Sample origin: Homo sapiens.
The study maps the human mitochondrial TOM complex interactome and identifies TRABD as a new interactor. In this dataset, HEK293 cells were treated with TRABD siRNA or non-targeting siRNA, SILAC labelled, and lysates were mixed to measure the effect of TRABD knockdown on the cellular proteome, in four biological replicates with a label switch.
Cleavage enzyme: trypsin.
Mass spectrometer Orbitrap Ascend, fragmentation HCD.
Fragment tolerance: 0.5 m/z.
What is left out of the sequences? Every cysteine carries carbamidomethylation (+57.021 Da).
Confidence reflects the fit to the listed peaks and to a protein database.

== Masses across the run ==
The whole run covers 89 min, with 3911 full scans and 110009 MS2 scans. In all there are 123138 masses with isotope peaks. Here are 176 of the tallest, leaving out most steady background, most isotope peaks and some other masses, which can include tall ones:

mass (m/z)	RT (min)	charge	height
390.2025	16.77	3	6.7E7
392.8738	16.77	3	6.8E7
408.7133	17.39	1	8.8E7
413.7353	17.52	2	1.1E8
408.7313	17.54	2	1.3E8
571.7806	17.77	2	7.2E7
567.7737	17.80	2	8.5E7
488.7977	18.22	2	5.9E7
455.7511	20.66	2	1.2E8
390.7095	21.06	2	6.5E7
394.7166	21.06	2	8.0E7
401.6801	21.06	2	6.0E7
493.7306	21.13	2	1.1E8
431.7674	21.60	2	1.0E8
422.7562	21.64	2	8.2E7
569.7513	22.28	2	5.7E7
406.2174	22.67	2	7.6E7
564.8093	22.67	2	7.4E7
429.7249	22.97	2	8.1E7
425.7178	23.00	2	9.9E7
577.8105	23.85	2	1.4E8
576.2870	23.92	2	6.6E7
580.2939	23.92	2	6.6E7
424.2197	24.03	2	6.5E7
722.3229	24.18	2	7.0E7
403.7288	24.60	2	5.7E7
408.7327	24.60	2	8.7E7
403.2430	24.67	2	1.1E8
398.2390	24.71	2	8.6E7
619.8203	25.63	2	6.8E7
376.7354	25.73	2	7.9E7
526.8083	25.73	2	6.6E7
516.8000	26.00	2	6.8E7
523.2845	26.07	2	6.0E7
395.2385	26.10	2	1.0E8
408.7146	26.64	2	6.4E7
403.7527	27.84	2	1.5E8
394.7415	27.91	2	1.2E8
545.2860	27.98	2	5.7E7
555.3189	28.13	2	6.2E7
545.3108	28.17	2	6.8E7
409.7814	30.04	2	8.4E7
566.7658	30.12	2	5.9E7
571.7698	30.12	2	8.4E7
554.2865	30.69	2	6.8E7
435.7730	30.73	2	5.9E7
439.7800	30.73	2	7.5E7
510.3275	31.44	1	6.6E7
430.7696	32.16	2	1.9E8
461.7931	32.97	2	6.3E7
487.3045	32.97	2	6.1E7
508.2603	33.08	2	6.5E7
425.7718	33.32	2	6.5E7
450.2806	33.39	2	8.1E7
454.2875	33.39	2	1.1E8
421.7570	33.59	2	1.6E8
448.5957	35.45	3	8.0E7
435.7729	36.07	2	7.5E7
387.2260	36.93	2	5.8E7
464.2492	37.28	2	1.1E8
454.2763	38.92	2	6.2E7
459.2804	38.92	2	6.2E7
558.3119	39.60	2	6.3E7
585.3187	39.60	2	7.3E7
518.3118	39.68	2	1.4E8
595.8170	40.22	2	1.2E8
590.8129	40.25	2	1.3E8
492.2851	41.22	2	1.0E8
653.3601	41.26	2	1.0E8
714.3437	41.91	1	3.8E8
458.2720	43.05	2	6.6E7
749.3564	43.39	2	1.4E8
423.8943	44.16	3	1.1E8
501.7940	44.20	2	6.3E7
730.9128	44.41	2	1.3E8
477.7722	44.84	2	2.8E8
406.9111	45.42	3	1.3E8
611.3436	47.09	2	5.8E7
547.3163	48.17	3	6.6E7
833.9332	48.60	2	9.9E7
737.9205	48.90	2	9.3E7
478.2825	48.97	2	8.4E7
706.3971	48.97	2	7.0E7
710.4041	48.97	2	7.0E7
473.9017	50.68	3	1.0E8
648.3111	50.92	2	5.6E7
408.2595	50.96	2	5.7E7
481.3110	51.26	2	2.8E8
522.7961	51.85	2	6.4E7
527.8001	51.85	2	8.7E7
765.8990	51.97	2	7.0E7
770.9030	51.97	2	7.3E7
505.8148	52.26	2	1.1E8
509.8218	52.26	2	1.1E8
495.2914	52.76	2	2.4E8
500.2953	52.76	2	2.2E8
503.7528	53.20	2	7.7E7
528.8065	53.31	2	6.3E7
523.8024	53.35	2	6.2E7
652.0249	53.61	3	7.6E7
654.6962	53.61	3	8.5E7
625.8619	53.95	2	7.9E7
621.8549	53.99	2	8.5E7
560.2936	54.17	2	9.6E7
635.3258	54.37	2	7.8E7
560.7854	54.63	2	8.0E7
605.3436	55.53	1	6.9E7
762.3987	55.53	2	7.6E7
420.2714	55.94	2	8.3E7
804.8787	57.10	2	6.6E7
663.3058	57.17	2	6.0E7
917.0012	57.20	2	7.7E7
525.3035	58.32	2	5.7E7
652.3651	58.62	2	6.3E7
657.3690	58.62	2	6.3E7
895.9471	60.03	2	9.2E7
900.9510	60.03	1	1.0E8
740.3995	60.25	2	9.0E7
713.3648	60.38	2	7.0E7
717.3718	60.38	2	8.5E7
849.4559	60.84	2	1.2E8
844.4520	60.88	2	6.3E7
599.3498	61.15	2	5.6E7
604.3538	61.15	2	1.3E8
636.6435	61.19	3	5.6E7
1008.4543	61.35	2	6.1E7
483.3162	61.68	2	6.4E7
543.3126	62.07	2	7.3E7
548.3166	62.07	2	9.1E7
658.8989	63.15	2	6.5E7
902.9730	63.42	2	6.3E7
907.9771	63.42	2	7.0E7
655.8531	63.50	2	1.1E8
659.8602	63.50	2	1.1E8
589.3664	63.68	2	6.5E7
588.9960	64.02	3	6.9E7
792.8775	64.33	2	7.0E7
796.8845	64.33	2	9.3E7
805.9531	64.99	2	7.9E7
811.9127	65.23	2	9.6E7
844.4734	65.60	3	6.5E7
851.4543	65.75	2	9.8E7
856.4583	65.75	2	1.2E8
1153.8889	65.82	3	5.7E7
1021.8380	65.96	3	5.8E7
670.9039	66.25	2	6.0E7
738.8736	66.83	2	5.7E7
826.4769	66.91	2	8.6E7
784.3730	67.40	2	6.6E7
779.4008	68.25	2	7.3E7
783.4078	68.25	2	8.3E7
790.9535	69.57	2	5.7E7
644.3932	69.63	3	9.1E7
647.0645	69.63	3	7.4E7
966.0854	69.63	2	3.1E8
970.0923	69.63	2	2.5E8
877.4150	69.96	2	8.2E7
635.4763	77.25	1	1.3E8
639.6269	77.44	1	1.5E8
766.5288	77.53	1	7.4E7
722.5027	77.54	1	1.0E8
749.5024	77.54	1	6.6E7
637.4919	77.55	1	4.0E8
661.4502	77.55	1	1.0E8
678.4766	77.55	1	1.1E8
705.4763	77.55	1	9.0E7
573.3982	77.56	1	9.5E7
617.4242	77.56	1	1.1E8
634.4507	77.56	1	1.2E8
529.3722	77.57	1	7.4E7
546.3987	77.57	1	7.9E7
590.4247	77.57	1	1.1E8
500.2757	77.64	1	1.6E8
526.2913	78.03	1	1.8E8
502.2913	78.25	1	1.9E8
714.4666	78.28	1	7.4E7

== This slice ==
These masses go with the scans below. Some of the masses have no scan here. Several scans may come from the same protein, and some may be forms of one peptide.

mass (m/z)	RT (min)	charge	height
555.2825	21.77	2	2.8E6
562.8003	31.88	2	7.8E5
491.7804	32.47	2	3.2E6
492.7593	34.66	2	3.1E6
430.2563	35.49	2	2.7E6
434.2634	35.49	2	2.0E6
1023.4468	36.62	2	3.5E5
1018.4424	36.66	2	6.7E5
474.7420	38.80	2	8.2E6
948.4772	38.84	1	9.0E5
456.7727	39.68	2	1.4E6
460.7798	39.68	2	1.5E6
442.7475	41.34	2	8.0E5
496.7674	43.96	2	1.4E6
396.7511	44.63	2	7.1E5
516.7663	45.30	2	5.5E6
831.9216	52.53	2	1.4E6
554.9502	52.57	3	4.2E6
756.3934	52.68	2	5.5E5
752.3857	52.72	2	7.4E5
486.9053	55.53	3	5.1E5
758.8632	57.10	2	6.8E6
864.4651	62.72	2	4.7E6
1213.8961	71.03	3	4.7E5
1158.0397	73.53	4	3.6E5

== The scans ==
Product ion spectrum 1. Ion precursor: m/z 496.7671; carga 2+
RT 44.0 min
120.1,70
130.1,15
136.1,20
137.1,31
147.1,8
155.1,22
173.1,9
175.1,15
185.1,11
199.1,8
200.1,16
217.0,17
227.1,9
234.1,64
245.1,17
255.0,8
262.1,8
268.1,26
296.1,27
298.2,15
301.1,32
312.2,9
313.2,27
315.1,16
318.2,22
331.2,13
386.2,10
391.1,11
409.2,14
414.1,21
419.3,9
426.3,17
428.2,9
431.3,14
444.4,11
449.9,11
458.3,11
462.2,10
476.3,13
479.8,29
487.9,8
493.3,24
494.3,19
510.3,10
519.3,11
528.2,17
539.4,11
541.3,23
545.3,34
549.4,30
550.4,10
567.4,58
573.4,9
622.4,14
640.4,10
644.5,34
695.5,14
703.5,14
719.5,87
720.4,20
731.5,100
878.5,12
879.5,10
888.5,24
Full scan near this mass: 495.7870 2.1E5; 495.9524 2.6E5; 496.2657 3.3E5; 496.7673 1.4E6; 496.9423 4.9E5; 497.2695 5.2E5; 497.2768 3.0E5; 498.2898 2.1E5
Top candidate: NFSVNLYK(+8.01)
Confidence: 0.99
Protein: Sorting and assembly machinery component 50 homolog (SAMM50, Q9Y512)
Peak identities:
120.1,70 imm F
130.1,15 none
136.1,20 imm Y
137.1,31 y1-H2O
147.1,8 none
155.1,22 y1
173.1,9 none
175.1,15 none
185.1,11 none
199.1,8 none
200.1,16 none
217.0,17 none
227.1,9 none
234.1,64 a2
245.1,17 b2-NH3
255.0,8 none
262.1,8 b2
268.1,26 none
296.1,27 none
298.2,15 none
301.1,32 none
312.2,9 none
313.2,27 none
315.1,16 none
318.2,22 y2
331.2,13 b3-H2O
386.2,10 none
391.1,11 none
409.2,14 none
414.1,21 none
419.3,9 none
426.3,17 none
428.2,9 none
431.3,14 y3
444.4,11 none
449.9,11 none
458.3,11 none
462.2,10 none
476.3,13 none
479.8,29 none
487.9,8 parent-H2O++
493.3,24 none
494.3,19 none
510.3,10 none
519.3,11 none
528.2,17 none
539.4,11 none
541.3,23 none
545.3,34 y4
549.4,30 none
550.4,10 none
567.4,58 none
573.4,9 none
622.4,14 none
640.4,10 none
644.5,34 y5
695.5,14 none
703.5,14 none
719.5,87 none
720.4,20 none
731.5,100 y6
878.5,12 y7
879.5,10 none
888.5,24 none

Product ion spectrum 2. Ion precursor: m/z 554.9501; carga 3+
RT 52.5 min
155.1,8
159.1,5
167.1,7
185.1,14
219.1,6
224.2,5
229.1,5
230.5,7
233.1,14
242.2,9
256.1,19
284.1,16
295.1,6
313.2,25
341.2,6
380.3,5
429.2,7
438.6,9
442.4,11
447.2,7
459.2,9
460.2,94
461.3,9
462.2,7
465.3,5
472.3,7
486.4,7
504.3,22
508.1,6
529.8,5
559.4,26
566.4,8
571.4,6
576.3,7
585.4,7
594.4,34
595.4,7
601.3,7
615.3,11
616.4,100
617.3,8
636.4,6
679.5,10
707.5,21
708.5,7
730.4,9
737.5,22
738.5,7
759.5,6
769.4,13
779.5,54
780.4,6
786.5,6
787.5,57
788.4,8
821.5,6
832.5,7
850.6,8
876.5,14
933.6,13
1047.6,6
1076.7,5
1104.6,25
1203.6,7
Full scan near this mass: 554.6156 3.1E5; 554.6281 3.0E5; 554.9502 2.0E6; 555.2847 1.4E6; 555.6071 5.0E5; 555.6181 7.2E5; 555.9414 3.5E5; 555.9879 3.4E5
Top candidate: K(+8.01)FYGPEGPYGVFAGR(+10.01)
Confidence: 0.99
Protein: Membrane-associated progesterone receptor component 1 (PGRMC1, O00264)
Peak identities:
155.1,8 none
159.1,5 none
167.1,7 y1-H2O
185.1,14 y1
219.1,6 none
224.2,5 none
229.1,5 none
230.5,7 none
233.1,14 none
242.2,9 y2
256.1,19 a2
284.1,16 b2
295.1,6 y3-H2O
313.2,25 y3
341.2,6 none
380.3,5 none
429.2,7 b3-H2O
438.6,9 y8++
442.4,11 none
447.2,7 b3
459.2,9 none
460.2,94 y4
461.3,9 y4 isotope
462.2,7 none
465.3,5 none
472.3,7 none
486.4,7 b4-H2O
504.3,22 b4
508.1,6 none
529.8,5 none
559.4,26 y5
566.4,8 none
571.4,6 y11-H2O++
576.3,7 none
585.4,7 none
594.4,34 none
595.4,7 none
601.3,7 b5
615.3,11 none
616.4,100 y6
617.3,8 y6 isotope
636.4,6 none
679.5,10 none
707.5,21 none
708.5,7 none
730.4,9 b6
737.5,22 none
738.5,7 none
759.5,6 none
769.4,13 b7-H2O
779.5,54 y7
780.4,6 y7 isotope
786.5,6 none
787.5,57 b7
788.4,8 b7 isotope
821.5,6 none
832.5,7 none
850.6,8 none
876.5,14 y8
933.6,13 y9
1047.6,6 b9
1076.7,5 none
1104.6,25 b10
1203.6,7 b11

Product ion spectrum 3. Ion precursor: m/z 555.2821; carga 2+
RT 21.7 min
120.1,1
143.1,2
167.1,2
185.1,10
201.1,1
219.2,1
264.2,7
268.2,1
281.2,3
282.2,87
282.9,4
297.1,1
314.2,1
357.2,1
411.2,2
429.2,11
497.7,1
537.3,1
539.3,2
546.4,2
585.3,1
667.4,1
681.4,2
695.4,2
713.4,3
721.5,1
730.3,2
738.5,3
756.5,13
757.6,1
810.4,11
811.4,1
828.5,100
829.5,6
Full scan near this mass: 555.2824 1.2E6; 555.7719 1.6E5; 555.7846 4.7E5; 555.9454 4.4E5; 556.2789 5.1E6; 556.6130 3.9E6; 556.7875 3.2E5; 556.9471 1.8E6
Top candidate: R(+10.01)FDGVQDPR(+10.01)
Confidence: 0.99
Protein: Membrane-associated progesterone receptor component 1 (PGRMC1, O00264)
Peak identities:
120.1,1 none
143.1,2 none
167.1,2 y1-H2O
185.1,10 y1
201.1,1 none
219.2,1 none
264.2,7 y2-H2O
268.2,1 none
281.2,3 none
282.2,87 y2
282.9,4 none
297.1,1 none
314.2,1 none
357.2,1 none
411.2,2 none
429.2,11 b3
497.7,1 none
537.3,1 none
539.3,2 none
546.4,2 none
585.3,1 b5
667.4,1 none
681.4,2 none
695.4,2 none
713.4,3 b6
721.5,1 none
730.3,2 none
738.5,3 none
756.5,13 none
757.6,1 none
810.4,11 b7-H2O
811.4,1 none
828.5,100 b7
829.5,6 b7 isotope

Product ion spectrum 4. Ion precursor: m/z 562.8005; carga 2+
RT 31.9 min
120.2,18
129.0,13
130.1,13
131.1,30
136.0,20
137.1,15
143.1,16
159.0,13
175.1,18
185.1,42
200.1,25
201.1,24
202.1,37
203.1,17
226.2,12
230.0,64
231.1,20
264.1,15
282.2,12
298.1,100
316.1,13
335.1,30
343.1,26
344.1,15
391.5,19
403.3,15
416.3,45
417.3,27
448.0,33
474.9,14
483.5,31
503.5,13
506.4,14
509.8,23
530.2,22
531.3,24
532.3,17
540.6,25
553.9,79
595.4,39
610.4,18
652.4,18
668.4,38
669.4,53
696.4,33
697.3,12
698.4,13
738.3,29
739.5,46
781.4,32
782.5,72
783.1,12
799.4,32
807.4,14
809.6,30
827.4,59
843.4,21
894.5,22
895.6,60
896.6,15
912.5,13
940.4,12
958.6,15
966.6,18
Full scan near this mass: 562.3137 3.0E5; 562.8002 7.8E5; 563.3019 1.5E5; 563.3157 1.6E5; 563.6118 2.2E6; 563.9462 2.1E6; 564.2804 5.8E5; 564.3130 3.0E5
Top candidate: R(+10.01)DFTPAELR(+10.01)
Confidence: 0.99
Protein: Membrane-associated progesterone receptor component 1 (PGRMC1, O00264)
Peak identities:
120.2,18 imm F
129.0,13 none
130.1,13 none
131.1,30 none
136.0,20 none
137.1,15 none
143.1,16 none
159.0,13 none
175.1,18 none
185.1,42 y1
200.1,25 none
201.1,24 none
202.1,37 none
203.1,17 none
226.2,12 none
230.0,64 none
231.1,20 none
264.1,15 b2-H2O
282.2,12 b2
298.1,100 y2
316.1,13 none
335.1,30 none
343.1,26 none
344.1,15 none
391.5,19 none
403.3,15 none
416.3,45 none
417.3,27 none
448.0,33 none
474.9,14 none
483.5,31 none
503.5,13 none
506.4,14 none
509.8,23 none
530.2,22 b4
531.3,24 none
532.3,17 none
540.6,25 none
553.9,79 parent-H2O++
595.4,39 y5
610.4,18 none
652.4,18 none
668.4,38 none
669.4,53 none
696.4,33 y6
697.3,12 y6 isotope
698.4,13 b6
738.3,29 none
739.5,46 none
781.4,32 none
782.5,72 none
783.1,12 none
799.4,32 none
807.4,14 none
809.6,30 none
827.4,59 b7
843.4,21 y7
894.5,22 none
895.6,60 none
896.6,15 none
912.5,13 a8
940.4,12 b8
958.6,15 y8
966.6,18 none

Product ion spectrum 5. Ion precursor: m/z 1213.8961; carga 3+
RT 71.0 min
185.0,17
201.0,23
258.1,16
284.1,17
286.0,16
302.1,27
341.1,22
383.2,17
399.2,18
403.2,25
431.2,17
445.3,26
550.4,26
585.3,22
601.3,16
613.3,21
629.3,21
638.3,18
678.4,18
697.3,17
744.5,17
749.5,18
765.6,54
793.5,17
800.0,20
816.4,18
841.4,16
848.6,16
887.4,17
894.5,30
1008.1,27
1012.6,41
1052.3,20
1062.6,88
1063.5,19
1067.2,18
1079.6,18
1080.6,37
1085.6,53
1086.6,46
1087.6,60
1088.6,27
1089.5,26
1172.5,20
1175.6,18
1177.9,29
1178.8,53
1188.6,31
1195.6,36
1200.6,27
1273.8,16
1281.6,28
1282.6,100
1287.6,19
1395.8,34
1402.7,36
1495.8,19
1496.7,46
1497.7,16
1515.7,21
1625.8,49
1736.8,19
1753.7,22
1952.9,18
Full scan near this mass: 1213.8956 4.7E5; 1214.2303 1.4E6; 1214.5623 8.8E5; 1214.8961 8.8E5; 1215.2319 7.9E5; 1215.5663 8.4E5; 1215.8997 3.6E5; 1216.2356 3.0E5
Top candidate: EALK(+8.01)DEYDDLSDLTAAQQETLSDWESQFTFK(+8.01)
Confidence: 0.99
Protein: Membrane-associated progesterone receptor component 1 (PGRMC1, O00264)
Peak identities:
185.0,17 none
201.0,23 b2
258.1,16 none
284.1,17 none
286.0,16 none
302.1,27 y2
341.1,22 none
383.2,17 y6++
399.2,18 none
403.2,25 y3
431.2,17 none
445.3,26 none
550.4,26 y4
585.3,22 none
601.3,16 b10++
613.3,21 none
629.3,21 none
638.3,18 none
678.4,18 y5
697.3,17 none
744.5,17 none
749.5,18 none
765.6,54 y6
793.5,17 none
800.0,20 none
816.4,18 none
841.4,16 none
848.6,16 none
887.4,17 none
894.5,30 y7
1008.1,27 b18++
1012.6,41 y17++
1052.3,20 none
1062.6,88 none
1063.5,19 none
1067.2,18 none
1079.6,18 none
1080.6,37 y8
1085.6,53 none
1086.6,46 none
1087.6,60 b9
1088.6,27 b9 isotope
1089.5,26 none
1172.5,20 none
1175.6,18 none
1177.9,29 none
1178.8,53 none
1188.6,31 none
1195.6,36 y9
1200.6,27 b10
1273.8,16 none
1281.6,28 none
1282.6,100 y10
1287.6,19 b11
1395.8,34 y11
1402.7,36 b12
1495.8,19 none
1496.7,46 y12
1497.7,16 none
1515.7,21 b13
1625.8,49 y13
1736.8,19 y14-NH3
1753.7,22 y14
1952.9,18 y16

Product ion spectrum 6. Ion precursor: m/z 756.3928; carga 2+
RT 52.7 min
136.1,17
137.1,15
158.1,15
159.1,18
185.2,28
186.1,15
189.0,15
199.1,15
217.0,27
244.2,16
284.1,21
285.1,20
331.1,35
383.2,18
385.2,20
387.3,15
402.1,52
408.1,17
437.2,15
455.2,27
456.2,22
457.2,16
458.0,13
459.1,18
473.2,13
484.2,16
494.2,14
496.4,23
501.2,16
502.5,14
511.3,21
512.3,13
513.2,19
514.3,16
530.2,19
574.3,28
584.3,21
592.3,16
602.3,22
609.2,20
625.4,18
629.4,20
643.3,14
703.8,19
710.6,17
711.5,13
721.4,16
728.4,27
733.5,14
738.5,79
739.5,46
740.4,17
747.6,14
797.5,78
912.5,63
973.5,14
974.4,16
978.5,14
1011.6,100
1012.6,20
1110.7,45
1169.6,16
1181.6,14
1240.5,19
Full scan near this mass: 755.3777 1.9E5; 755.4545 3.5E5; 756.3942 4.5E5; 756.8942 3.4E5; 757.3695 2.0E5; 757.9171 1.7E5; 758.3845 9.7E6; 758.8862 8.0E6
Top candidate: SENAVVDGPFLVEK(+8.01)
Confidence: 0.99
Protein: NHL repeat-containing protein 2 (NHLRC2, Q8NBF2)
Peak identities:
136.1,17 none
137.1,15 none
158.1,15 none
159.1,18 none
185.2,28 none
186.1,15 none
189.0,15 a2
199.1,15 b2-H2O
217.0,27 b2
244.2,16 none
284.1,21 y2
285.1,20 none
331.1,35 b3
383.2,18 y3
385.2,20 b4-NH3
387.3,15 none
402.1,52 b4
408.1,17 none
437.2,15 none
455.2,27 none
456.2,22 none
457.2,16 none
458.0,13 none
459.1,18 none
473.2,13 a5
484.2,16 b5-NH3
494.2,14 none
496.4,23 y4
501.2,16 b5
502.5,14 none
511.3,21 none
512.3,13 none
513.2,19 none
514.3,16 none
530.2,19 none
574.3,28 none
584.3,21 none
592.3,16 none
602.3,22 none
609.2,20 none
625.4,18 y5-H2O
629.4,20 none
643.3,14 y5
703.8,19 none
710.6,17 none
711.5,13 none
721.4,16 none
728.4,27 none
733.5,14 none
738.5,79 none
739.5,46 none
740.4,17 none
747.6,14 parent-H2O++
797.5,78 y7
912.5,63 y8
973.5,14 none
974.4,16 none
978.5,14 none
1011.6,100 y9
1012.6,20 y9 isotope
1110.7,45 y10
1169.6,16 none
1181.6,14 y11
1240.5,19 none

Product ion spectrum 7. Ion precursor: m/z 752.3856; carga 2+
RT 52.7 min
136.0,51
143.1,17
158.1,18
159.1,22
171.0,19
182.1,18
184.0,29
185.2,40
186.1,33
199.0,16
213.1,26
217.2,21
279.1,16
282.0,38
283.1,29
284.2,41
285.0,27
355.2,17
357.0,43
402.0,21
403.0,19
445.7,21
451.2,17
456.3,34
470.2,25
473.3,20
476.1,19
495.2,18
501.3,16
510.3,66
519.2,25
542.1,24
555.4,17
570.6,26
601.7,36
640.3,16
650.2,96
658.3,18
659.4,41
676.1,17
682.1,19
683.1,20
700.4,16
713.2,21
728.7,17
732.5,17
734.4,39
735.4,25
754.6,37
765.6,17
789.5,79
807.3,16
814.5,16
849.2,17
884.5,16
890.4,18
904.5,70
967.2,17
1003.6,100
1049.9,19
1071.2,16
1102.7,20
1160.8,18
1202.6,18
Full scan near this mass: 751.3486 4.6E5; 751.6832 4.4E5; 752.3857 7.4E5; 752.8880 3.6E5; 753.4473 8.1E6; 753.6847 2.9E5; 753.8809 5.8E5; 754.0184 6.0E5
Compared with scan 6, the neutral mass is about 8.01 Da lighter. Recurring here: scan 6's b2, b4 and b5. Moved by the same mass: that scan's y7 to 789.5, y8 to 904.5, y9 to 1003.6, y10 to 1102.7.
Top candidate: SENAVVDGPFLVEK
Confidence: 0.90
Protein: NHL repeat-containing protein 2 (NHLRC2, Q8NBF2)
Peak identities:
136.0,51 none
143.1,17 none
158.1,18 none
159.1,22 none
171.0,19 none
182.1,18 none
184.0,29 none
185.2,40 none
186.1,33 none
199.0,16 b2-H2O
213.1,26 none
217.2,21 b2
279.1,16 none
282.0,38 none
283.1,29 none
284.2,41 none
285.0,27 none
355.2,17 none
357.0,43 none
402.0,21 b4
403.0,19 none
445.7,21 none
451.2,17 none
456.3,34 none
470.2,25 y4-H2O
473.3,20 a5
476.1,19 none
495.2,18 none
501.3,16 b5
510.3,66 none
519.2,25 none
542.1,24 none
555.4,17 none
570.6,26 none
601.7,36 none
640.3,16 none
650.2,96 none
658.3,18 none
659.4,41 none
676.1,17 none
682.1,19 none
683.1,20 none
700.4,16 none
713.2,21 none
728.7,17 none
732.5,17 y6
734.4,39 none
735.4,25 none
754.6,37 none
765.6,17 none
789.5,79 y7
807.3,16 none
814.5,16 none
849.2,17 none
884.5,16 none
890.4,18 none
904.5,70 y8
967.2,17 none
1003.6,100 y9
1049.9,19 none
1071.2,16 none
1102.7,20 y10
1160.8,18 none
1202.6,18 none

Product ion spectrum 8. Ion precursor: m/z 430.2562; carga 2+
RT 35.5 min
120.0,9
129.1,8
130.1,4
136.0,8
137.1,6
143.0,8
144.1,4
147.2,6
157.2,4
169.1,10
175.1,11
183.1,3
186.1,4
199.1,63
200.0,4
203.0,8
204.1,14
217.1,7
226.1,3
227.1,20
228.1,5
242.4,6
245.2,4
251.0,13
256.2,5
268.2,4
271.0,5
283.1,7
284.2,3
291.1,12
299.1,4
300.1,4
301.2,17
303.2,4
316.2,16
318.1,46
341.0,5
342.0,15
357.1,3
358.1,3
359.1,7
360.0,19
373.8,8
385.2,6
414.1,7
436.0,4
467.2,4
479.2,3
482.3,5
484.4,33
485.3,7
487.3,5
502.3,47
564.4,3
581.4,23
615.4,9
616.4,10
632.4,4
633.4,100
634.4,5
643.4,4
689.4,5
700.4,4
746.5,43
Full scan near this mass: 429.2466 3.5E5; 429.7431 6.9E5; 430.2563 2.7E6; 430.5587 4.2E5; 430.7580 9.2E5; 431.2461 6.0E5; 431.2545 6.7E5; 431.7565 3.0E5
Top candidate: ILMAINGK
Confidence: 0.98
Protein: Membrane-associated progesterone receptor component 1 (PGRMC1, O00264)
Peak identities:
120.0,9 none
129.1,8 y1-H2O
130.1,4 none
136.0,8 none
137.1,6 none
143.0,8 none
144.1,4 none
147.2,6 y1
157.2,4 none
169.1,10 none
175.1,11 none
183.1,3 none
186.1,4 none
199.1,63 a2
200.0,4 none
203.0,8 none
204.1,14 y2
217.1,7 none
226.1,3 none
227.1,20 b2
228.1,5 none
242.4,6 none
245.2,4 none
251.0,13 none
256.2,5 none
268.2,4 none
271.0,5 none
283.1,7 none
284.2,3 none
291.1,12 none
299.1,4 none
300.1,4 none
301.2,17 y3-NH3
303.2,4 none
316.2,16 none
318.1,46 y3
341.0,5 none
342.0,15 none
357.1,3 none
358.1,3 b3
359.1,7 none
360.0,19 none
373.8,8 none
385.2,6 none
414.1,7 none
436.0,4 none
467.2,4 none
479.2,3 none
482.3,5 none
484.4,33 none
485.3,7 none
487.3,5 none
502.3,47 y5
564.4,3 none
581.4,23 none
615.4,9 none
616.4,10 none
632.4,4 none
633.4,100 y6
634.4,5 y6 isotope
643.4,4 none
689.4,5 none
700.4,4 none
746.5,43 y7

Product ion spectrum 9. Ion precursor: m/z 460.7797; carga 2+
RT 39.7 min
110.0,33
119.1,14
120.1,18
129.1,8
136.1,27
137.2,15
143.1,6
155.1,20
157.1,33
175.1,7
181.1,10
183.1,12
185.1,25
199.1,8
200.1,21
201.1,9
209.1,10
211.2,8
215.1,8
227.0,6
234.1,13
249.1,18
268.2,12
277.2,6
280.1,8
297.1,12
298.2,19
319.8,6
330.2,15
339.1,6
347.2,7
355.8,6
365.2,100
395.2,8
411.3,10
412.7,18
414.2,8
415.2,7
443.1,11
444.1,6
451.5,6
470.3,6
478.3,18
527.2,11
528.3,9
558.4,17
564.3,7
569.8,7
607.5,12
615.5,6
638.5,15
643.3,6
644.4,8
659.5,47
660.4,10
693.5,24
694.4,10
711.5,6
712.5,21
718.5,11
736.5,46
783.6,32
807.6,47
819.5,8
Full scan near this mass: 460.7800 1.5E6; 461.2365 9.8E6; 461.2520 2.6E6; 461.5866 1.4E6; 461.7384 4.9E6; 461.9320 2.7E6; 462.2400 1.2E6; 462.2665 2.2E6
Top candidate: LAEEIPLK(+8.01)
Confidence: 0.99
Protein: Insulin-like growth factor 2 mRNA-binding protein 2 (IGF2BP2, Q9Y6M1)
Peak identities:
110.0,33 none
119.1,14 none
120.1,18 none
129.1,8 none
136.1,27 none
137.2,15 none
143.1,6 none
155.1,20 y1
157.1,33 a2
175.1,7 none
181.1,10 none
183.1,12 none
185.1,25 b2
199.1,8 none
200.1,21 none
201.1,9 none
209.1,10 none
211.2,8 none
215.1,8 none
227.0,6 none
234.1,13 none
249.1,18 none
268.2,12 y2
277.2,6 none
280.1,8 none
297.1,12 none
298.2,19 none
319.8,6 none
330.2,15 none
339.1,6 none
347.2,7 y3-H2O
355.8,6 none
365.2,100 y3
395.2,8 none
411.3,10 none
412.7,18 none
414.2,8 none
415.2,7 none
443.1,11 b4
444.1,6 none
451.5,6 none
470.3,6 none
478.3,18 y4
527.2,11 none
528.3,9 none
558.4,17 none
564.3,7 none
569.8,7 none
607.5,12 y5
615.5,6 none
638.5,15 none
643.3,6 none
644.4,8 none
659.5,47 none
660.4,10 none
693.5,24 none
694.4,10 none
711.5,6 none
712.5,21 none
718.5,11 y6-H2O
736.5,46 y6
783.6,32 none
807.6,47 y7
819.5,8 none

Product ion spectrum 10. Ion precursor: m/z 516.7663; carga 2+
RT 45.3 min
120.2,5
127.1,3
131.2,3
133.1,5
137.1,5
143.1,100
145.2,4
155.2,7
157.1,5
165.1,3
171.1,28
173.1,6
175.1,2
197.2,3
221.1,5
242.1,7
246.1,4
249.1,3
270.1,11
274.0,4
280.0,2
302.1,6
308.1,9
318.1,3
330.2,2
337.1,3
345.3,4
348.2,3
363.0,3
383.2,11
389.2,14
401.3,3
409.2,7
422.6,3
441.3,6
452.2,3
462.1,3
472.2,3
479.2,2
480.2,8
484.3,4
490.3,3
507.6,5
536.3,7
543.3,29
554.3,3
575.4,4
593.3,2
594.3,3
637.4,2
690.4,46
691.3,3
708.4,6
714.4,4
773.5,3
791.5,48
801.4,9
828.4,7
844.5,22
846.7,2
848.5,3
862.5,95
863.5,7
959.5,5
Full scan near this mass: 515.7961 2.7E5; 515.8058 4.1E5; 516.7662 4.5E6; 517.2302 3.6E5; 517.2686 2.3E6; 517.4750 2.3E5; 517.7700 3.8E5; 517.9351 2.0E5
Top candidate: GLATFCLDK(+8.01)
Confidence: 0.99
Protein: Membrane-associated progesterone receptor component 1 (PGRMC1, O00264) (or a close relative)
Peak identities:
120.2,5 imm F
127.1,3 none
131.2,3 none
133.1,5 none
137.1,5 y1-H2O
143.1,100 a2
145.2,4 none
155.2,7 y1
157.1,5 none
165.1,3 none
171.1,28 b2
173.1,6 none
175.1,2 none
197.2,3 none
221.1,5 none
242.1,7 b3
246.1,4 none
249.1,3 none
270.1,11 y2
274.0,4 none
280.0,2 none
302.1,6 none
308.1,9 none
318.1,3 none
330.2,2 none
337.1,3 none
345.3,4 none
348.2,3 none
363.0,3 none
383.2,11 y3
389.2,14 none
401.3,3 none
409.2,7 none
422.6,3 none
441.3,6 none
452.2,3 none
462.1,3 none
472.2,3 b5-H2O
479.2,2 none
480.2,8 none
484.3,4 none
490.3,3 b5
507.6,5 none
536.3,7 none
543.3,29 y4
554.3,3 none
575.4,4 none
593.3,2 none
594.3,3 none
637.4,2 none
690.4,46 y5
691.3,3 y5 isotope
708.4,6 none
714.4,4 none
773.5,3 y6-H2O
791.5,48 y6
801.4,9 none
828.4,7 none
844.5,22 y7-H2O
846.7,2 none
848.5,3 none
862.5,95 y7
863.5,7 y7 isotope
959.5,5 none

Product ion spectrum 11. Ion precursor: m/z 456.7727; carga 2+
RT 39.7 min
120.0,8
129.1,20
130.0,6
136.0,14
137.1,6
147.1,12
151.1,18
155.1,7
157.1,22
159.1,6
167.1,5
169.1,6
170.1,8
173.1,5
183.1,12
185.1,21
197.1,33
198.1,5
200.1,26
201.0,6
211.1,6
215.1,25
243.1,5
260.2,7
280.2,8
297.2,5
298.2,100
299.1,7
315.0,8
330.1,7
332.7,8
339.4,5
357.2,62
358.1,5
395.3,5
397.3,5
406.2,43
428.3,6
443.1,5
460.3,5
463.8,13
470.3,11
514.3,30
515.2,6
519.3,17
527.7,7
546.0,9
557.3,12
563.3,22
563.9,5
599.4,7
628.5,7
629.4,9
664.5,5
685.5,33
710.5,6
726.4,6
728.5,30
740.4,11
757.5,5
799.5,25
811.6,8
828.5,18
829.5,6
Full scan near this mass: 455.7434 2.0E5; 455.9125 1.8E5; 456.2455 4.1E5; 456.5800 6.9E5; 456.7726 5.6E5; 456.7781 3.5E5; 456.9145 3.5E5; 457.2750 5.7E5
Relative to scan 9, this peptide measures about 8.01 Da lighter. Recurring here: scan 9's b2 and b4. Moved by the same mass: that scan's y1 to 147.1, y2 to 260.2, y3 to 357.2, y4 to 470.3, y5 to 599.4.
Top candidate: LAEEIPLK
Confidence: 0.99
Protein: Insulin-like growth factor 2 mRNA-binding protein 2 (IGF2BP2, Q9Y6M1)
Peak identities:
120.0,8 none
129.1,20 y1-H2O
130.0,6 none
136.0,14 none
137.1,6 none
147.1,12 y1
151.1,18 none
155.1,7 none
157.1,22 a2
159.1,6 none
167.1,5 b2-H2O
169.1,6 none
170.1,8 none
173.1,5 none
183.1,12 none
185.1,21 b2
197.1,33 none
198.1,5 none
200.1,26 none
201.0,6 none
211.1,6 none
215.1,25 none
243.1,5 y2-NH3
260.2,7 y2
280.2,8 none
297.2,5 none
298.2,100 none
299.1,7 none
315.0,8 none
330.1,7 none
332.7,8 none
339.4,5 none
357.2,62 y3
358.1,5 y3 isotope
395.3,5 none
397.3,5 none
406.2,43 none
428.3,6 none
443.1,5 b4
460.3,5 none
463.8,13 none
470.3,11 y4
514.3,30 none
515.2,6 none
519.3,17 none
527.7,7 none
546.0,9 none
557.3,12 none
563.3,22 none
563.9,5 none
599.4,7 y5
628.5,7 none
629.4,9 none
664.5,5 none
685.5,33 none
710.5,6 none
726.4,6 none
728.5,30 y6
740.4,11 none
757.5,5 none
799.5,25 y7
811.6,8 none
828.5,18 none
829.5,6 none

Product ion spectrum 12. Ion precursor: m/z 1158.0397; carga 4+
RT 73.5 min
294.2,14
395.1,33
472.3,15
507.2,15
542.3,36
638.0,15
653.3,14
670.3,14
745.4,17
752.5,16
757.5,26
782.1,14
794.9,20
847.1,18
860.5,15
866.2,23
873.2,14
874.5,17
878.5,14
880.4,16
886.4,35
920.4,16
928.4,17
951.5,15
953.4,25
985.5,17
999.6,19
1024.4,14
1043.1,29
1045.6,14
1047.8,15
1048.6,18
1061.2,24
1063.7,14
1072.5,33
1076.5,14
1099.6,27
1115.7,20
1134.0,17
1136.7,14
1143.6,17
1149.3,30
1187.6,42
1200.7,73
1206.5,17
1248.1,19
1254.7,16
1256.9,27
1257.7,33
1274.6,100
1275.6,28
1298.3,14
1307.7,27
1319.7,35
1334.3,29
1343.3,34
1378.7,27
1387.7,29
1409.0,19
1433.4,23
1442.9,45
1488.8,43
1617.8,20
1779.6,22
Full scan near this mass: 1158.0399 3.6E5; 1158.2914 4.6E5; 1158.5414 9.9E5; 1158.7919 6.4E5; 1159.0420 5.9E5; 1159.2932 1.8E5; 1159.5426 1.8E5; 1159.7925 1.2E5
Top candidate: GLATFCLDKEALKDEYDDLSDLTAAQQETLSDWESQFTFK
Confidence: 0.99
Protein: Membrane-associated progesterone receptor component 1 (PGRMC1, O00264)
Peak identities:
294.2,14 y2
395.1,33 y3
472.3,15 b5-H2O
507.2,15 none
542.3,36 y4
638.0,15 y10++
653.3,14 y5-NH3
670.3,14 y5
745.4,17 b7-H2O
752.5,16 none
757.5,26 y6
782.1,14 b14++
794.9,20 none
847.1,18 none
860.5,15 b8-H2O
866.2,23 none
873.2,14 none
874.5,17 none
878.5,14 b8
880.4,16 none
886.4,35 y7
920.4,16 none
928.4,17 none
951.5,15 none
953.4,25 none
985.5,17 b17++
999.6,19 none
1024.4,14 none
1043.1,29 b18++
1045.6,14 none
1047.8,15 none
1048.6,18 none
1061.2,24 none
1063.7,14 none
1072.5,33 y8
1076.5,14 none
1099.6,27 b19++
1115.7,20 y19++
1134.0,17 none
1136.7,14 none
1143.6,17 none
1149.3,30 none
1187.6,42 y9
1200.7,73 b21++
1206.5,17 none
1248.1,19 b22-H2O++
1254.7,16 none
1256.9,27 none
1257.7,33 none
1274.6,100 y10
1275.6,28 y10 isotope
1298.3,14 none
1307.7,27 b23++
1319.7,35 b12
1334.3,29 b24-H2O++
1343.3,34 b24++
1378.7,27 b25++
1387.7,29 y11
1409.0,19 none
1433.4,23 none
1442.9,45 b26++
1488.8,43 y12
1617.8,20 y13
1779.6,22 b32++

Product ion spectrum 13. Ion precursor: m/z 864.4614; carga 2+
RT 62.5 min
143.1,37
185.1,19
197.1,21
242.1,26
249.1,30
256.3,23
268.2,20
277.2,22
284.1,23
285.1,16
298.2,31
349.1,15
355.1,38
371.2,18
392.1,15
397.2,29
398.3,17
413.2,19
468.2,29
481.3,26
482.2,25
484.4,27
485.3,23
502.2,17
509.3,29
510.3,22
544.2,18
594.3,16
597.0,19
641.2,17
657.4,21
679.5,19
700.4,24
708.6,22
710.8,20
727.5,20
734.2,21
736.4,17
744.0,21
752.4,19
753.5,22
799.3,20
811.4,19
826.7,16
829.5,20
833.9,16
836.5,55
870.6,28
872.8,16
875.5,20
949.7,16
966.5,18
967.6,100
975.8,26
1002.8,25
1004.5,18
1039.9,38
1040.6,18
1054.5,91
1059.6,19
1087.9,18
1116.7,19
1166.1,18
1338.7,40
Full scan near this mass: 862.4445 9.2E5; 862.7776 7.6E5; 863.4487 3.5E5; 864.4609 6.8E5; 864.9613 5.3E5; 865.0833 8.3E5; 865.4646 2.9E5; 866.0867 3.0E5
Top candidate: LYIGNLSPAVTADDLR(+10.01)
Confidence: 0.99
Protein: Insulin-like growth factor 2 mRNA-binding protein 2 (IGF2BP2, Q9Y6M1)
Peak identities:
143.1,37 none
185.1,19 y1
197.1,21 none
242.1,26 none
249.1,30 a2
256.3,23 none
268.2,20 none
277.2,22 b2
284.1,23 none
285.1,16 none
298.2,31 y2
349.1,15 none
355.1,38 none
371.2,18 none
392.1,15 none
397.2,29 none
398.3,17 none
413.2,19 y3
468.2,29 none
481.3,26 none
482.2,25 none
484.4,27 y9++
485.3,23 none
502.2,17 none
509.3,29 none
510.3,22 none
544.2,18 b5-NH3
594.3,16 none
597.0,19 none
641.2,17 none
657.4,21 b6-NH3
679.5,19 none
700.4,24 y6
708.6,22 none
710.8,20 none
727.5,20 none
734.2,21 none
736.4,17 none
744.0,21 none
752.4,19 none
753.5,22 none
799.3,20 y7
811.4,19 none
826.7,16 none
829.5,20 none
833.9,16 none
836.5,55 none
870.6,28 y8
872.8,16 none
875.5,20 none
949.7,16 none
966.5,18 none
967.6,100 y9
975.8,26 none
1002.8,25 none
1004.5,18 none
1039.9,38 none
1040.6,18 none
1054.5,91 y10
1059.6,19 none
1087.9,18 none
1116.7,19 none
1166.1,18 none
1338.7,40 y13

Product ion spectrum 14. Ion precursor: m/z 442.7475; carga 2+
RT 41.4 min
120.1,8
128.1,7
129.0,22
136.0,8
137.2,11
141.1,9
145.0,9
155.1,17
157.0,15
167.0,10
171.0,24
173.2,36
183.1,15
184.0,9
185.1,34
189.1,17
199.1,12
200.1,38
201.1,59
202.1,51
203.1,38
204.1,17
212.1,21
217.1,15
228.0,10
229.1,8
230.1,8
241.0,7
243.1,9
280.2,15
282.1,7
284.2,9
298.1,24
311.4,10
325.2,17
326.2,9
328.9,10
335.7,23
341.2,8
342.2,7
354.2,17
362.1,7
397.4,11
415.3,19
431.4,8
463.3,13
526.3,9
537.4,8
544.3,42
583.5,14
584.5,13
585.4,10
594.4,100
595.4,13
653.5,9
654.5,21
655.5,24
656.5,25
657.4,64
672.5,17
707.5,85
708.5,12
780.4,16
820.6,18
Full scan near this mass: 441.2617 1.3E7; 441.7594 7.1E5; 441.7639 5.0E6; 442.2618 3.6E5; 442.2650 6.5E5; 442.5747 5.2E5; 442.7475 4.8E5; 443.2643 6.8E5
Top candidate: NLIEVMR(+10.01)
Confidence: 0.50
Protein: Sorting and assembly machinery component 50 homolog (SAMM50, Q9Y512), if the peptide is right
Peak identities:
120.1,8 none
128.1,7 none
129.0,22 none
136.0,8 none
137.2,11 none
141.1,9 none
145.0,9 none
155.1,17 none
157.0,15 none
167.0,10 y1-H2O
171.0,24 none
173.2,36 none
183.1,15 none
184.0,9 none
185.1,34 y1
189.1,17 none
199.1,12 none
200.1,38 a2
201.1,59 none
202.1,51 none
203.1,38 none
204.1,17 none
212.1,21 none
217.1,15 none
228.0,10 b2
229.1,8 none
230.1,8 none
241.0,7 none
243.1,9 none
280.2,15 none
282.1,7 none
284.2,9 none
298.1,24 y2-H2O
311.4,10 none
325.2,17 none
326.2,9 none
328.9,10 none
335.7,23 none
341.2,8 b3
342.2,7 none
354.2,17 none
362.1,7 none
397.4,11 none
415.3,19 y3
431.4,8 none
463.3,13 none
526.3,9 y4-H2O
537.4,8 none
544.3,42 y4
583.5,14 none
584.5,13 none
585.4,10 none
594.4,100 none
595.4,13 none
653.5,9 none
654.5,21 none
655.5,24 none
656.5,25 none
657.4,64 y5
672.5,17 none
707.5,85 none
708.5,12 none
780.4,16 none
820.6,18 none

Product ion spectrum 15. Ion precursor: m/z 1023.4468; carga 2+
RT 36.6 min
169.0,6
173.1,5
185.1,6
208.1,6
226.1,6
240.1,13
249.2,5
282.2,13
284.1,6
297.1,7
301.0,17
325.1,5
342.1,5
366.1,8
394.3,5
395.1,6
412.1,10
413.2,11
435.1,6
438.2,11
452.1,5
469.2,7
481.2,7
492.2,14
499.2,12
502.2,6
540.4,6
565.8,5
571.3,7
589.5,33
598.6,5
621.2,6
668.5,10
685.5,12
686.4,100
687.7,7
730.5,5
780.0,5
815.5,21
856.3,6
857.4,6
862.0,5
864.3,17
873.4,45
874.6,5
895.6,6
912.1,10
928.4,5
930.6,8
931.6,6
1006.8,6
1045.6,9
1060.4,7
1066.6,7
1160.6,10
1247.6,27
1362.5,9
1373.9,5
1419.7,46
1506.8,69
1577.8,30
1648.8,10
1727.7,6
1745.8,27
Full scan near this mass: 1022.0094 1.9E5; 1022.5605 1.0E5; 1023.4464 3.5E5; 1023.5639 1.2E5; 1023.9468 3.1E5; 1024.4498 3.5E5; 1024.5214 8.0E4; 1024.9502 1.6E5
Top candidate: GDQPAASGDSDDDEPPPLPR(+10.01)
Confidence: 0.99
Protein: Membrane-associated progesterone receptor component 1 (PGRMC1, O00264)
Peak identities:
169.0,6 none
173.1,5 b2
185.1,6 y1
208.1,6 none
226.1,6 none
240.1,13 none
249.2,5 none
282.2,13 y2
284.1,6 b3-NH3
297.1,7 none
301.0,17 b3
325.1,5 none
342.1,5 none
366.1,8 none
394.3,5 none
395.1,6 none
412.1,10 none
413.2,11 none
435.1,6 none
438.2,11 none
452.1,5 b5-NH3
469.2,7 b5
481.2,7 none
492.2,14 y4
499.2,12 none
502.2,6 none
540.4,6 b6
565.8,5 none
571.3,7 y5-H2O
589.5,33 y5
598.6,5 none
621.2,6 none
668.5,10 y6-H2O
685.5,12 none
686.4,100 y6
687.7,7 none
730.5,5 none
780.0,5 none
815.5,21 y7
856.3,6 none
857.4,6 none
862.0,5 none
864.3,17 none
873.4,45 y17++
874.6,5 none
895.6,6 none
912.1,10 none
928.4,5 y18-H2O++
930.6,8 y8
931.6,6 y8 isotope
1006.8,6 none
1045.6,9 y9
1060.4,7 none
1066.6,7 none
1160.6,10 y10
1247.6,27 y11
1362.5,9 y12
1373.9,5 none
1419.7,46 y13
1506.8,69 y14
1577.8,30 y15
1648.8,10 y16
1727.7,6 none
1745.8,27 y17

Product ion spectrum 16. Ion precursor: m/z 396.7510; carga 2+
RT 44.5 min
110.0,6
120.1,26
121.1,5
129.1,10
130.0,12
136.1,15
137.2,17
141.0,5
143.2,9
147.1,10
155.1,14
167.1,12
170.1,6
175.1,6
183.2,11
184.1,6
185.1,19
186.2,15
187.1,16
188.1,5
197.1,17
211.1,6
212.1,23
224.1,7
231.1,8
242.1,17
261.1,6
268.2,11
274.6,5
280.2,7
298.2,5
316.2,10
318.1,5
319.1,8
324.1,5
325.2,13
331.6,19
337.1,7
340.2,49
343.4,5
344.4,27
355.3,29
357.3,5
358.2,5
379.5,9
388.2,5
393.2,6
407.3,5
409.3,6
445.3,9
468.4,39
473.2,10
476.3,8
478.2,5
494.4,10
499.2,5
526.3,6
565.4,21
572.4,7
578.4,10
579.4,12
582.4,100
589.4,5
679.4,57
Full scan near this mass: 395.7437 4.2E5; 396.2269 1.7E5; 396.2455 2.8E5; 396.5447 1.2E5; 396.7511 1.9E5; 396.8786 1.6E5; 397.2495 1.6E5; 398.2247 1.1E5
Top candidate: LPNLLGR(+10.01)
Confidence: 0.99
Protein: Sorting and assembly machinery component 50 homolog (SAMM50, Q9Y512)
Peak identities:
110.0,6 none
120.1,26 none
121.1,5 none
129.1,10 none
130.0,12 none
136.1,15 none
137.2,17 none
141.0,5 none
143.2,9 none
147.1,10 none
155.1,14 none
167.1,12 y1-H2O
170.1,6 none
175.1,6 none
183.2,11 a2
184.1,6 none
185.1,19 y1
186.2,15 none
187.1,16 none
188.1,5 none
197.1,17 none
211.1,6 b2
212.1,23 none
224.1,7 y2-H2O
231.1,8 none
242.1,17 y2
261.1,6 none
268.2,11 none
274.6,5 none
280.2,7 none
298.2,5 none
316.2,10 none
318.1,5 none
319.1,8 none
324.1,5 none
325.2,13 b3
331.6,19 none
337.1,7 none
340.2,49 y6++
343.4,5 none
344.4,27 none
355.3,29 y3
357.3,5 none
358.2,5 none
379.5,9 none
388.2,5 none
393.2,6 none
407.3,5 none
409.3,6 none
445.3,9 none
468.4,39 y4
473.2,10 none
476.3,8 none
478.2,5 none
494.4,10 none
499.2,5 none
526.3,6 none
565.4,21 y5-NH3
572.4,7 none
578.4,10 none
579.4,12 none
582.4,100 y5
589.4,5 none
679.4,57 y6

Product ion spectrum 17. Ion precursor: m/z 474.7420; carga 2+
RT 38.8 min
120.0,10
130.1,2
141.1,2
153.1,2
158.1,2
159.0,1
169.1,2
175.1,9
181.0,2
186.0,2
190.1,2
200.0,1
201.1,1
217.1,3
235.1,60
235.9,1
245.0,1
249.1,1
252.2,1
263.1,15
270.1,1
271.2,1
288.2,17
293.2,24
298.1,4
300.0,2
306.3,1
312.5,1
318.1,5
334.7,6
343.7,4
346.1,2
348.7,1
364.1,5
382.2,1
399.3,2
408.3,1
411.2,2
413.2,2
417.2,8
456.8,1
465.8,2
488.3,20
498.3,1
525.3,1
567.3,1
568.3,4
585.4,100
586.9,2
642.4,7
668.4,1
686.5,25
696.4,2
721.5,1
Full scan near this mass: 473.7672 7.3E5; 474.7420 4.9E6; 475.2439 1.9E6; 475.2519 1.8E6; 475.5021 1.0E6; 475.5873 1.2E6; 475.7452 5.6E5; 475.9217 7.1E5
Top candidate: DFTPAELR
Confidence: 0.99
Protein: Membrane-associated progesterone receptor component 1 (PGRMC1, O00264)
Peak identities:
120.0,10 imm F
130.1,2 none
141.1,2 none
153.1,2 none
158.1,2 none
159.0,1 none
169.1,2 none
175.1,9 y1
181.0,2 none
186.0,2 none
190.1,2 none
200.0,1 none
201.1,1 none
217.1,3 none
235.1,60 a2
235.9,1 none
245.0,1 none
249.1,1 none
252.2,1 none
263.1,15 b2
270.1,1 none
271.2,1 none
288.2,17 y2
293.2,24 y5++
298.1,4 none
300.0,2 none
306.3,1 none
312.5,1 none
318.1,5 none
334.7,6 y6-H2O++
343.7,4 y6++
346.1,2 b3-H2O
348.7,1 none
364.1,5 b3
382.2,1 none
399.3,2 none
408.3,1 none
411.2,2 none
413.2,2 none
417.2,8 y3
456.8,1 none
465.8,2 parent-H2O++
488.3,20 y4
498.3,1 none
525.3,1 none
567.3,1 none
568.3,4 y5-NH3
585.4,100 y5
586.9,2 none
642.4,7 none
668.4,1 none
686.5,25 y6
696.4,2 none
721.5,1 none

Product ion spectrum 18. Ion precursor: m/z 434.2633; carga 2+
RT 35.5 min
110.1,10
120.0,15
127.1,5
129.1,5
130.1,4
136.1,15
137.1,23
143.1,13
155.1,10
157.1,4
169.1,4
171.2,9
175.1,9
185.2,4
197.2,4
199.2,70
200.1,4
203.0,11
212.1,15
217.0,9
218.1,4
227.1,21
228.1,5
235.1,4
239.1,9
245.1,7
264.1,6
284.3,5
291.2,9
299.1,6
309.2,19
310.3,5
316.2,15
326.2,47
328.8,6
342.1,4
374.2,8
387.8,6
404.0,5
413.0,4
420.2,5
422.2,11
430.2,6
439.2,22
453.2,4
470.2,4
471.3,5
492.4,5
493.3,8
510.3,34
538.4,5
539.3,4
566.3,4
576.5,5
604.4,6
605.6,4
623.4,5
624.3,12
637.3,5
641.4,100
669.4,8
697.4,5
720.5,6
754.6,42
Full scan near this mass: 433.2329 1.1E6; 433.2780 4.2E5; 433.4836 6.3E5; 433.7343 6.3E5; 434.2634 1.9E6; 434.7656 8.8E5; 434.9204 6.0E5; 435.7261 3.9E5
Relative to scan 8, this peptide measures about 8.01 Da heavier. The peaks in common include that scan's b2. Shifted by that mass: scan 8's y1 to 155.1, y2 to 212.1, y3 to 326.2, y5 to 510.3, y6 to 641.4.
Top candidate: ILMAINGK(+8.01)
Confidence: 0.99
Protein: Membrane-associated progesterone receptor component 1 (PGRMC1, O00264)
Peak identities:
110.1,10 none
120.0,15 none
127.1,5 none
129.1,5 none
130.1,4 none
136.1,15 none
137.1,23 y1-H2O
143.1,13 none
155.1,10 y1
157.1,4 none
169.1,4 none
171.2,9 none
175.1,9 none
185.2,4 none
197.2,4 none
199.2,70 a2
200.1,4 none
203.0,11 none
212.1,15 y2
217.0,9 none
218.1,4 none
227.1,21 b2
228.1,5 none
235.1,4 none
239.1,9 none
245.1,7 none
264.1,6 none
284.3,5 none
291.2,9 none
299.1,6 none
309.2,19 y3-NH3
310.3,5 none
316.2,15 none
326.2,47 y3
328.8,6 none
342.1,4 none
374.2,8 none
387.8,6 none
404.0,5 none
413.0,4 none
420.2,5 none
422.2,11 y4-NH3
430.2,6 none
439.2,22 y4
453.2,4 none
470.2,4 none
471.3,5 none
492.4,5 none
493.3,8 y5-NH3
510.3,34 y5
538.4,5 none
539.3,4 none
566.3,4 none
576.5,5 none
604.4,6 none
605.6,4 none
623.4,5 y6-H2O
624.3,12 y6-NH3
637.3,5 none
641.4,100 y6
669.4,8 none
697.4,5 none
720.5,6 none
754.6,42 y7

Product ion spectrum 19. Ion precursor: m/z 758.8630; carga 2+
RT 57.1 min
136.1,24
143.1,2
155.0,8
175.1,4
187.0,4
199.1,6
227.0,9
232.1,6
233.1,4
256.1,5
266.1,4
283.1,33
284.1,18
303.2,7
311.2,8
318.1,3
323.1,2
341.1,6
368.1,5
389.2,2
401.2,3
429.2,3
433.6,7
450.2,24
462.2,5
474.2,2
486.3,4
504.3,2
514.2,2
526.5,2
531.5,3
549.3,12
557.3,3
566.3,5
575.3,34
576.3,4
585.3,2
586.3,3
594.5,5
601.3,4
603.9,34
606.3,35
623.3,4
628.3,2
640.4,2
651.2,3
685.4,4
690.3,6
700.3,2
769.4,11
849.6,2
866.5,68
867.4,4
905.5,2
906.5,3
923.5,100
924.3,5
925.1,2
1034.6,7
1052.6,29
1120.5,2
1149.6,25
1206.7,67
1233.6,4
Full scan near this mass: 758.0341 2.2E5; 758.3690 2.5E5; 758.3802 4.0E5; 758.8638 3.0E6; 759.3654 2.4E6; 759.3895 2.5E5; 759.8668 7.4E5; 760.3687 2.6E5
Top candidate: FYGPEGPYGVFAGR
Confidence: 0.99
Protein: Membrane-associated progesterone receptor component 1 (PGRMC1, O00264)
Peak identities:
136.1,24 imm Y
143.1,2 none
155.0,8 none
175.1,4 y1
187.0,4 none
199.1,6 none
227.0,9 none
232.1,6 y2
233.1,4 none
256.1,5 none
266.1,4 none
283.1,33 a2
284.1,18 none
303.2,7 y3
311.2,8 b2
318.1,3 none
323.1,2 none
341.1,6 none
368.1,5 b3
389.2,2 none
401.2,3 none
429.2,3 none
433.6,7 none
450.2,24 y4
462.2,5 y9++
474.2,2 none
486.3,4 none
504.3,2 none
514.2,2 none
526.5,2 none
531.5,3 none
549.3,12 y5
557.3,3 none
566.3,5 a5
575.3,34 y11++
576.3,4 none
585.3,2 none
586.3,3 none
594.5,5 none
601.3,4 none
603.9,34 y12++
606.3,35 y6
623.3,4 a6
628.3,2 none
640.4,2 none
651.2,3 b6
685.4,4 y13++
690.3,6 none
700.3,2 none
769.4,11 y7
849.6,2 none
866.5,68 y8
867.4,4 y8 isotope
905.5,2 y9-H2O
906.5,3 y9-NH3
923.5,100 y9
924.3,5 none
925.1,2 none
1034.6,7 y10-H2O
1052.6,29 y10
1120.5,2 none
1149.6,25 y11
1206.7,67 y12
1233.6,4 none

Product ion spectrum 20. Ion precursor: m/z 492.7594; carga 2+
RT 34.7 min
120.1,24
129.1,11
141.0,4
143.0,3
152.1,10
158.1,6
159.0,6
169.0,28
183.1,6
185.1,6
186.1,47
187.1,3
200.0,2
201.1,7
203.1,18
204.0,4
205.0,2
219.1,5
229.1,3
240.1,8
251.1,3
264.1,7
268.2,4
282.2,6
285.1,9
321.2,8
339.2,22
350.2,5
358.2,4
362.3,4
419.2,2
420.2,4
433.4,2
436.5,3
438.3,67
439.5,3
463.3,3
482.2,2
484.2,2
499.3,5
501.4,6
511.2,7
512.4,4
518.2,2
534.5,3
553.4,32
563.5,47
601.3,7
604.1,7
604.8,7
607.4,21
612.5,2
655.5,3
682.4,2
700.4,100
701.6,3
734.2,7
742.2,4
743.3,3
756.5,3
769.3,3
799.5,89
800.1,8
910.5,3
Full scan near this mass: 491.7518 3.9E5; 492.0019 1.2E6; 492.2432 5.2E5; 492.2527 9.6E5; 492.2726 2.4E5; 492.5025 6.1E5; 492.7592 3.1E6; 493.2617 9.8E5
Top candidate: GQVFDVGPR(+10.01)
Confidence: 0.99
Protein: Mitogen-activated protein kinase 1 (MAPK1, P28482)
Peak identities:
120.1,24 imm F
129.1,11 none
141.0,4 none
143.0,3 none
152.1,10 none
158.1,6 a2
159.0,6 none
169.0,28 b2-NH3
183.1,6 none
185.1,6 y1
186.1,47 b2
187.1,3 none
200.0,2 none
201.1,7 none
203.1,18 none
204.0,4 none
205.0,2 none
219.1,5 none
229.1,3 none
240.1,8 none
251.1,3 none
264.1,7 none
268.2,4 b3-NH3
282.2,6 y2
285.1,9 b3
321.2,8 y3-H2O
339.2,22 y3
350.2,5 none
358.2,4 none
362.3,4 none
419.2,2 none
420.2,4 none
433.4,2 none
436.5,3 none
438.3,67 y4
439.5,3 none
463.3,3 none
482.2,2 none
484.2,2 none
499.3,5 none
501.4,6 none
511.2,7 none
512.4,4 none
518.2,2 none
534.5,3 none
553.4,32 y5
563.5,47 none
601.3,7 none
604.1,7 none
604.8,7 none
607.4,21 none
612.5,2 none
655.5,3 none
682.4,2 y6-H2O
700.4,100 y6
701.6,3 y6 isotope
734.2,7 none
742.2,4 none
743.3,3 none
756.5,3 none
769.3,3 none
799.5,89 y7
800.1,8 none
910.5,3 y8-NH3

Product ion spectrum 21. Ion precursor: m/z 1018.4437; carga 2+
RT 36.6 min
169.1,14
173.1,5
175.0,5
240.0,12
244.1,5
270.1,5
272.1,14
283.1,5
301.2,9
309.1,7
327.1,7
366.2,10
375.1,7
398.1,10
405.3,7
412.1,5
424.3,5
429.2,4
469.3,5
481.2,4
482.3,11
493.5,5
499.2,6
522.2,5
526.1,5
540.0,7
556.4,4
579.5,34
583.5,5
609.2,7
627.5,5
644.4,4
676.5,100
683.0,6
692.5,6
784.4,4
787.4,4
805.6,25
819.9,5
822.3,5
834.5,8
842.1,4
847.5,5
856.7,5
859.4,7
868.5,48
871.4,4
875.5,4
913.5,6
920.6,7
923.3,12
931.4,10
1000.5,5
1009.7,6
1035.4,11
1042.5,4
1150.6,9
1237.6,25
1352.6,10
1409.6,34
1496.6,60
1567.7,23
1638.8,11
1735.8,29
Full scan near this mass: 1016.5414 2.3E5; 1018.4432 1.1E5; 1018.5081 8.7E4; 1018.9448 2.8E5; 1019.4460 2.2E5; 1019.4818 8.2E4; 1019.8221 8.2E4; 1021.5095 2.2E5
Relative to scan 15, this peptide measures about 10.01 Da lighter. Shared peaks include that scan's b2, b3 and b5. Shifted by that mass: that scan's y1 to 175.0, y2 to 272.1, y4 to 482.3, y5 to 579.5, y6 to 676.5.
Top candidate: GDQPAASGDSDDDEPPPLPR
Confidence: 0.99
Protein: Membrane-associated progesterone receptor component 1 (PGRMC1, O00264)
Peak identities:
169.1,14 none
173.1,5 b2
175.0,5 y1
240.0,12 none
244.1,5 none
270.1,5 none
272.1,14 y2
283.1,5 b3-H2O
301.2,9 b3
309.1,7 none
327.1,7 none
366.2,10 none
375.1,7 none
398.1,10 b4
405.3,7 none
412.1,5 none
424.3,5 none
429.2,4 none
469.3,5 b5
481.2,4 none
482.3,11 y4
493.5,5 none
499.2,6 none
522.2,5 b6-H2O
526.1,5 none
540.0,7 none
556.4,4 none
579.5,34 y5
583.5,5 none
609.2,7 b7-H2O
627.5,5 none
644.4,4 none
676.5,100 y6
683.0,6 none
692.5,6 none
784.4,4 y15++
787.4,4 y7-H2O
805.6,25 y7
819.9,5 y16++
822.3,5 none
834.5,8 none
842.1,4 none
847.5,5 none
856.7,5 none
859.4,7 y17-H2O++
868.5,48 y17++
871.4,4 none
875.5,4 none
913.5,6 none
920.6,7 y8
923.3,12 none
931.4,10 none
1000.5,5 none
1009.7,6 none
1035.4,11 y9
1042.5,4 none
1150.6,9 y10
1237.6,25 y11
1352.6,10 y12
1409.6,34 y13
1496.6,60 y14
1567.7,23 y15
1638.8,11 y16
1735.8,29 y17

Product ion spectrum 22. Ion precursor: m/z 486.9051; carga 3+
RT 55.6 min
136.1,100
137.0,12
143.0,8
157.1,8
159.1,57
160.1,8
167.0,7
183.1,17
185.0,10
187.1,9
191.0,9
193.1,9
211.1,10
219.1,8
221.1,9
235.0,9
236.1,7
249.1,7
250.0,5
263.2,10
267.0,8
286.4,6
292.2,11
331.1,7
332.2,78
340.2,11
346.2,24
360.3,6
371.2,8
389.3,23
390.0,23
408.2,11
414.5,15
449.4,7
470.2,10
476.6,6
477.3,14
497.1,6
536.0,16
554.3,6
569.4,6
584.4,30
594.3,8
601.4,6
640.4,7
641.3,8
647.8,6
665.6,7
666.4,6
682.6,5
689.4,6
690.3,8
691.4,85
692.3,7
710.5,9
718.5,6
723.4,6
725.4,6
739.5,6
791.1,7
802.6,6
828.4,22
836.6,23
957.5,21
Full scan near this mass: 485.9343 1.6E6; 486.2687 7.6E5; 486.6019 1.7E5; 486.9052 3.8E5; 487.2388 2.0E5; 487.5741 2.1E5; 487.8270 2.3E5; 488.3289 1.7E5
Top candidate: AGYPLEHPFDFR(+10.01)
Confidence: 0.99
Protein: Sphingosine-1-phosphate lyase 1 (SGPL1, O95470)
Peak identities:
136.1,100 imm Y
137.0,12 none
143.0,8 none
157.1,8 none
159.1,57 none
160.1,8 none
167.0,7 none
183.1,17 none
185.0,10 y1
187.1,9 none
191.0,9 none
193.1,9 none
211.1,10 none
219.1,8 none
221.1,9 none
235.0,9 none
236.1,7 none
249.1,7 none
250.0,5 none
263.2,10 none
267.0,8 none
286.4,6 none
292.2,11 b3
331.1,7 none
332.2,78 y2
340.2,11 none
346.2,24 y5++
360.3,6 none
371.2,8 b4-H2O
389.3,23 b4
390.0,23 y9+++
408.2,11 none
414.5,15 none
449.4,7 none
470.2,10 y7-H2O++
476.6,6 none
477.3,14 none
497.1,6 none
536.0,16 y8++
554.3,6 none
569.4,6 none
584.4,30 y9++
594.3,8 y4
601.4,6 none
640.4,7 none
641.3,8 none
647.8,6 none
665.6,7 none
666.4,6 none
682.6,5 none
689.4,6 none
690.3,8 none
691.4,85 y5
692.3,7 y5 isotope
710.5,9 none
718.5,6 none
723.4,6 none
725.4,6 none
739.5,6 none
791.1,7 none
802.6,6 none
828.4,22 y6
836.6,23 none
957.5,21 y7

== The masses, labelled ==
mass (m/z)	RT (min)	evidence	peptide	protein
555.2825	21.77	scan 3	R(+10.01)FDGVQDPR(+10.01)	PGRMC1
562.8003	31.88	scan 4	R(+10.01)DFTPAELR(+10.01)	PGRMC1
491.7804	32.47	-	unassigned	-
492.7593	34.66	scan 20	GQVFDVGPR(+10.01)	MAPK1
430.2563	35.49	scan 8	ILMAINGK	PGRMC1
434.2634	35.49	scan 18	ILMAINGK(+8.01)	PGRMC1
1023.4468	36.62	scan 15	GDQPAASGDSDDDEPPPLPR(+10.01)	PGRMC1
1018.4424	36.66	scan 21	GDQPAASGDSDDDEPPPLPR	PGRMC1
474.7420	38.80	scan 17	DFTPAELR	PGRMC1
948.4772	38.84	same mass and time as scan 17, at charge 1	DFTPAELR	PGRMC1
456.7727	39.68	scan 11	LAEEIPLK	IGF2BP2
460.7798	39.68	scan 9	LAEEIPLK(+8.01)	IGF2BP2
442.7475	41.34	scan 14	NLIEVMR(+10.01) (only a guess)	SAMM50, if the peptide is right
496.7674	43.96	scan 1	NFSVNLYK(+8.01)	SAMM50
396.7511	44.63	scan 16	LPNLLGR(+10.01)	SAMM50
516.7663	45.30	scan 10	GLATFCLDK(+8.01)	PGRMC1 (or a close relative)
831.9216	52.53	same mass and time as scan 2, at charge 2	K(+8.01)FYGPEGPYGVFAGR(+10.01)	PGRMC1
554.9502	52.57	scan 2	K(+8.01)FYGPEGPYGVFAGR(+10.01)	PGRMC1
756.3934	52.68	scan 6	SENAVVDGPFLVEK(+8.01)	NHLRC2
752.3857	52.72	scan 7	SENAVVDGPFLVEK	NHLRC2
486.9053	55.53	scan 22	AGYPLEHPFDFR(+10.01)	SGPL1
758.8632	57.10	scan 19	FYGPEGPYGVFAGR	PGRMC1
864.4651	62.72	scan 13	LYIGNLSPAVTADDLR(+10.01)	IGF2BP2
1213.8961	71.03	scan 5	EALK(+8.01)DEYDDLSDLTAAQQETLSDWESQFTFK(+8.01)	PGRMC1
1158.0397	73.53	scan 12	GLATFCLDKEALKDEYDDLSDLTAAQQETLSDWESQFTFK	PGRMC1

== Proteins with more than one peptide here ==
- Scans 1 and 16: 2 peptides of Sorting and assembly machinery component 50 homolog (SAMM50, Q9Y512). These scans cover residues 149-155 and 187-194 of its 469 residues. Scan 14 may belong here too.
- Scans 2, 3, 4, 5, 8, 10, 12, 15, 17, 18, 19 and 21: 10 peptides of Membrane-associated progesterone receptor component 1 (PGRMC1, O00264). These scans cover residues 48-67, 71-96, 105-119 and 124-163 of its 195 residues. 1 of the peptides could also come from a close relative.
- Scans 9, 11 and 13: 2 peptides of Insulin-like growth factor 2 mRNA-binding protein 2 (IGF2BP2, Q9Y6M1). These scans cover residues 5-20 and 271-278 of its 599 residues.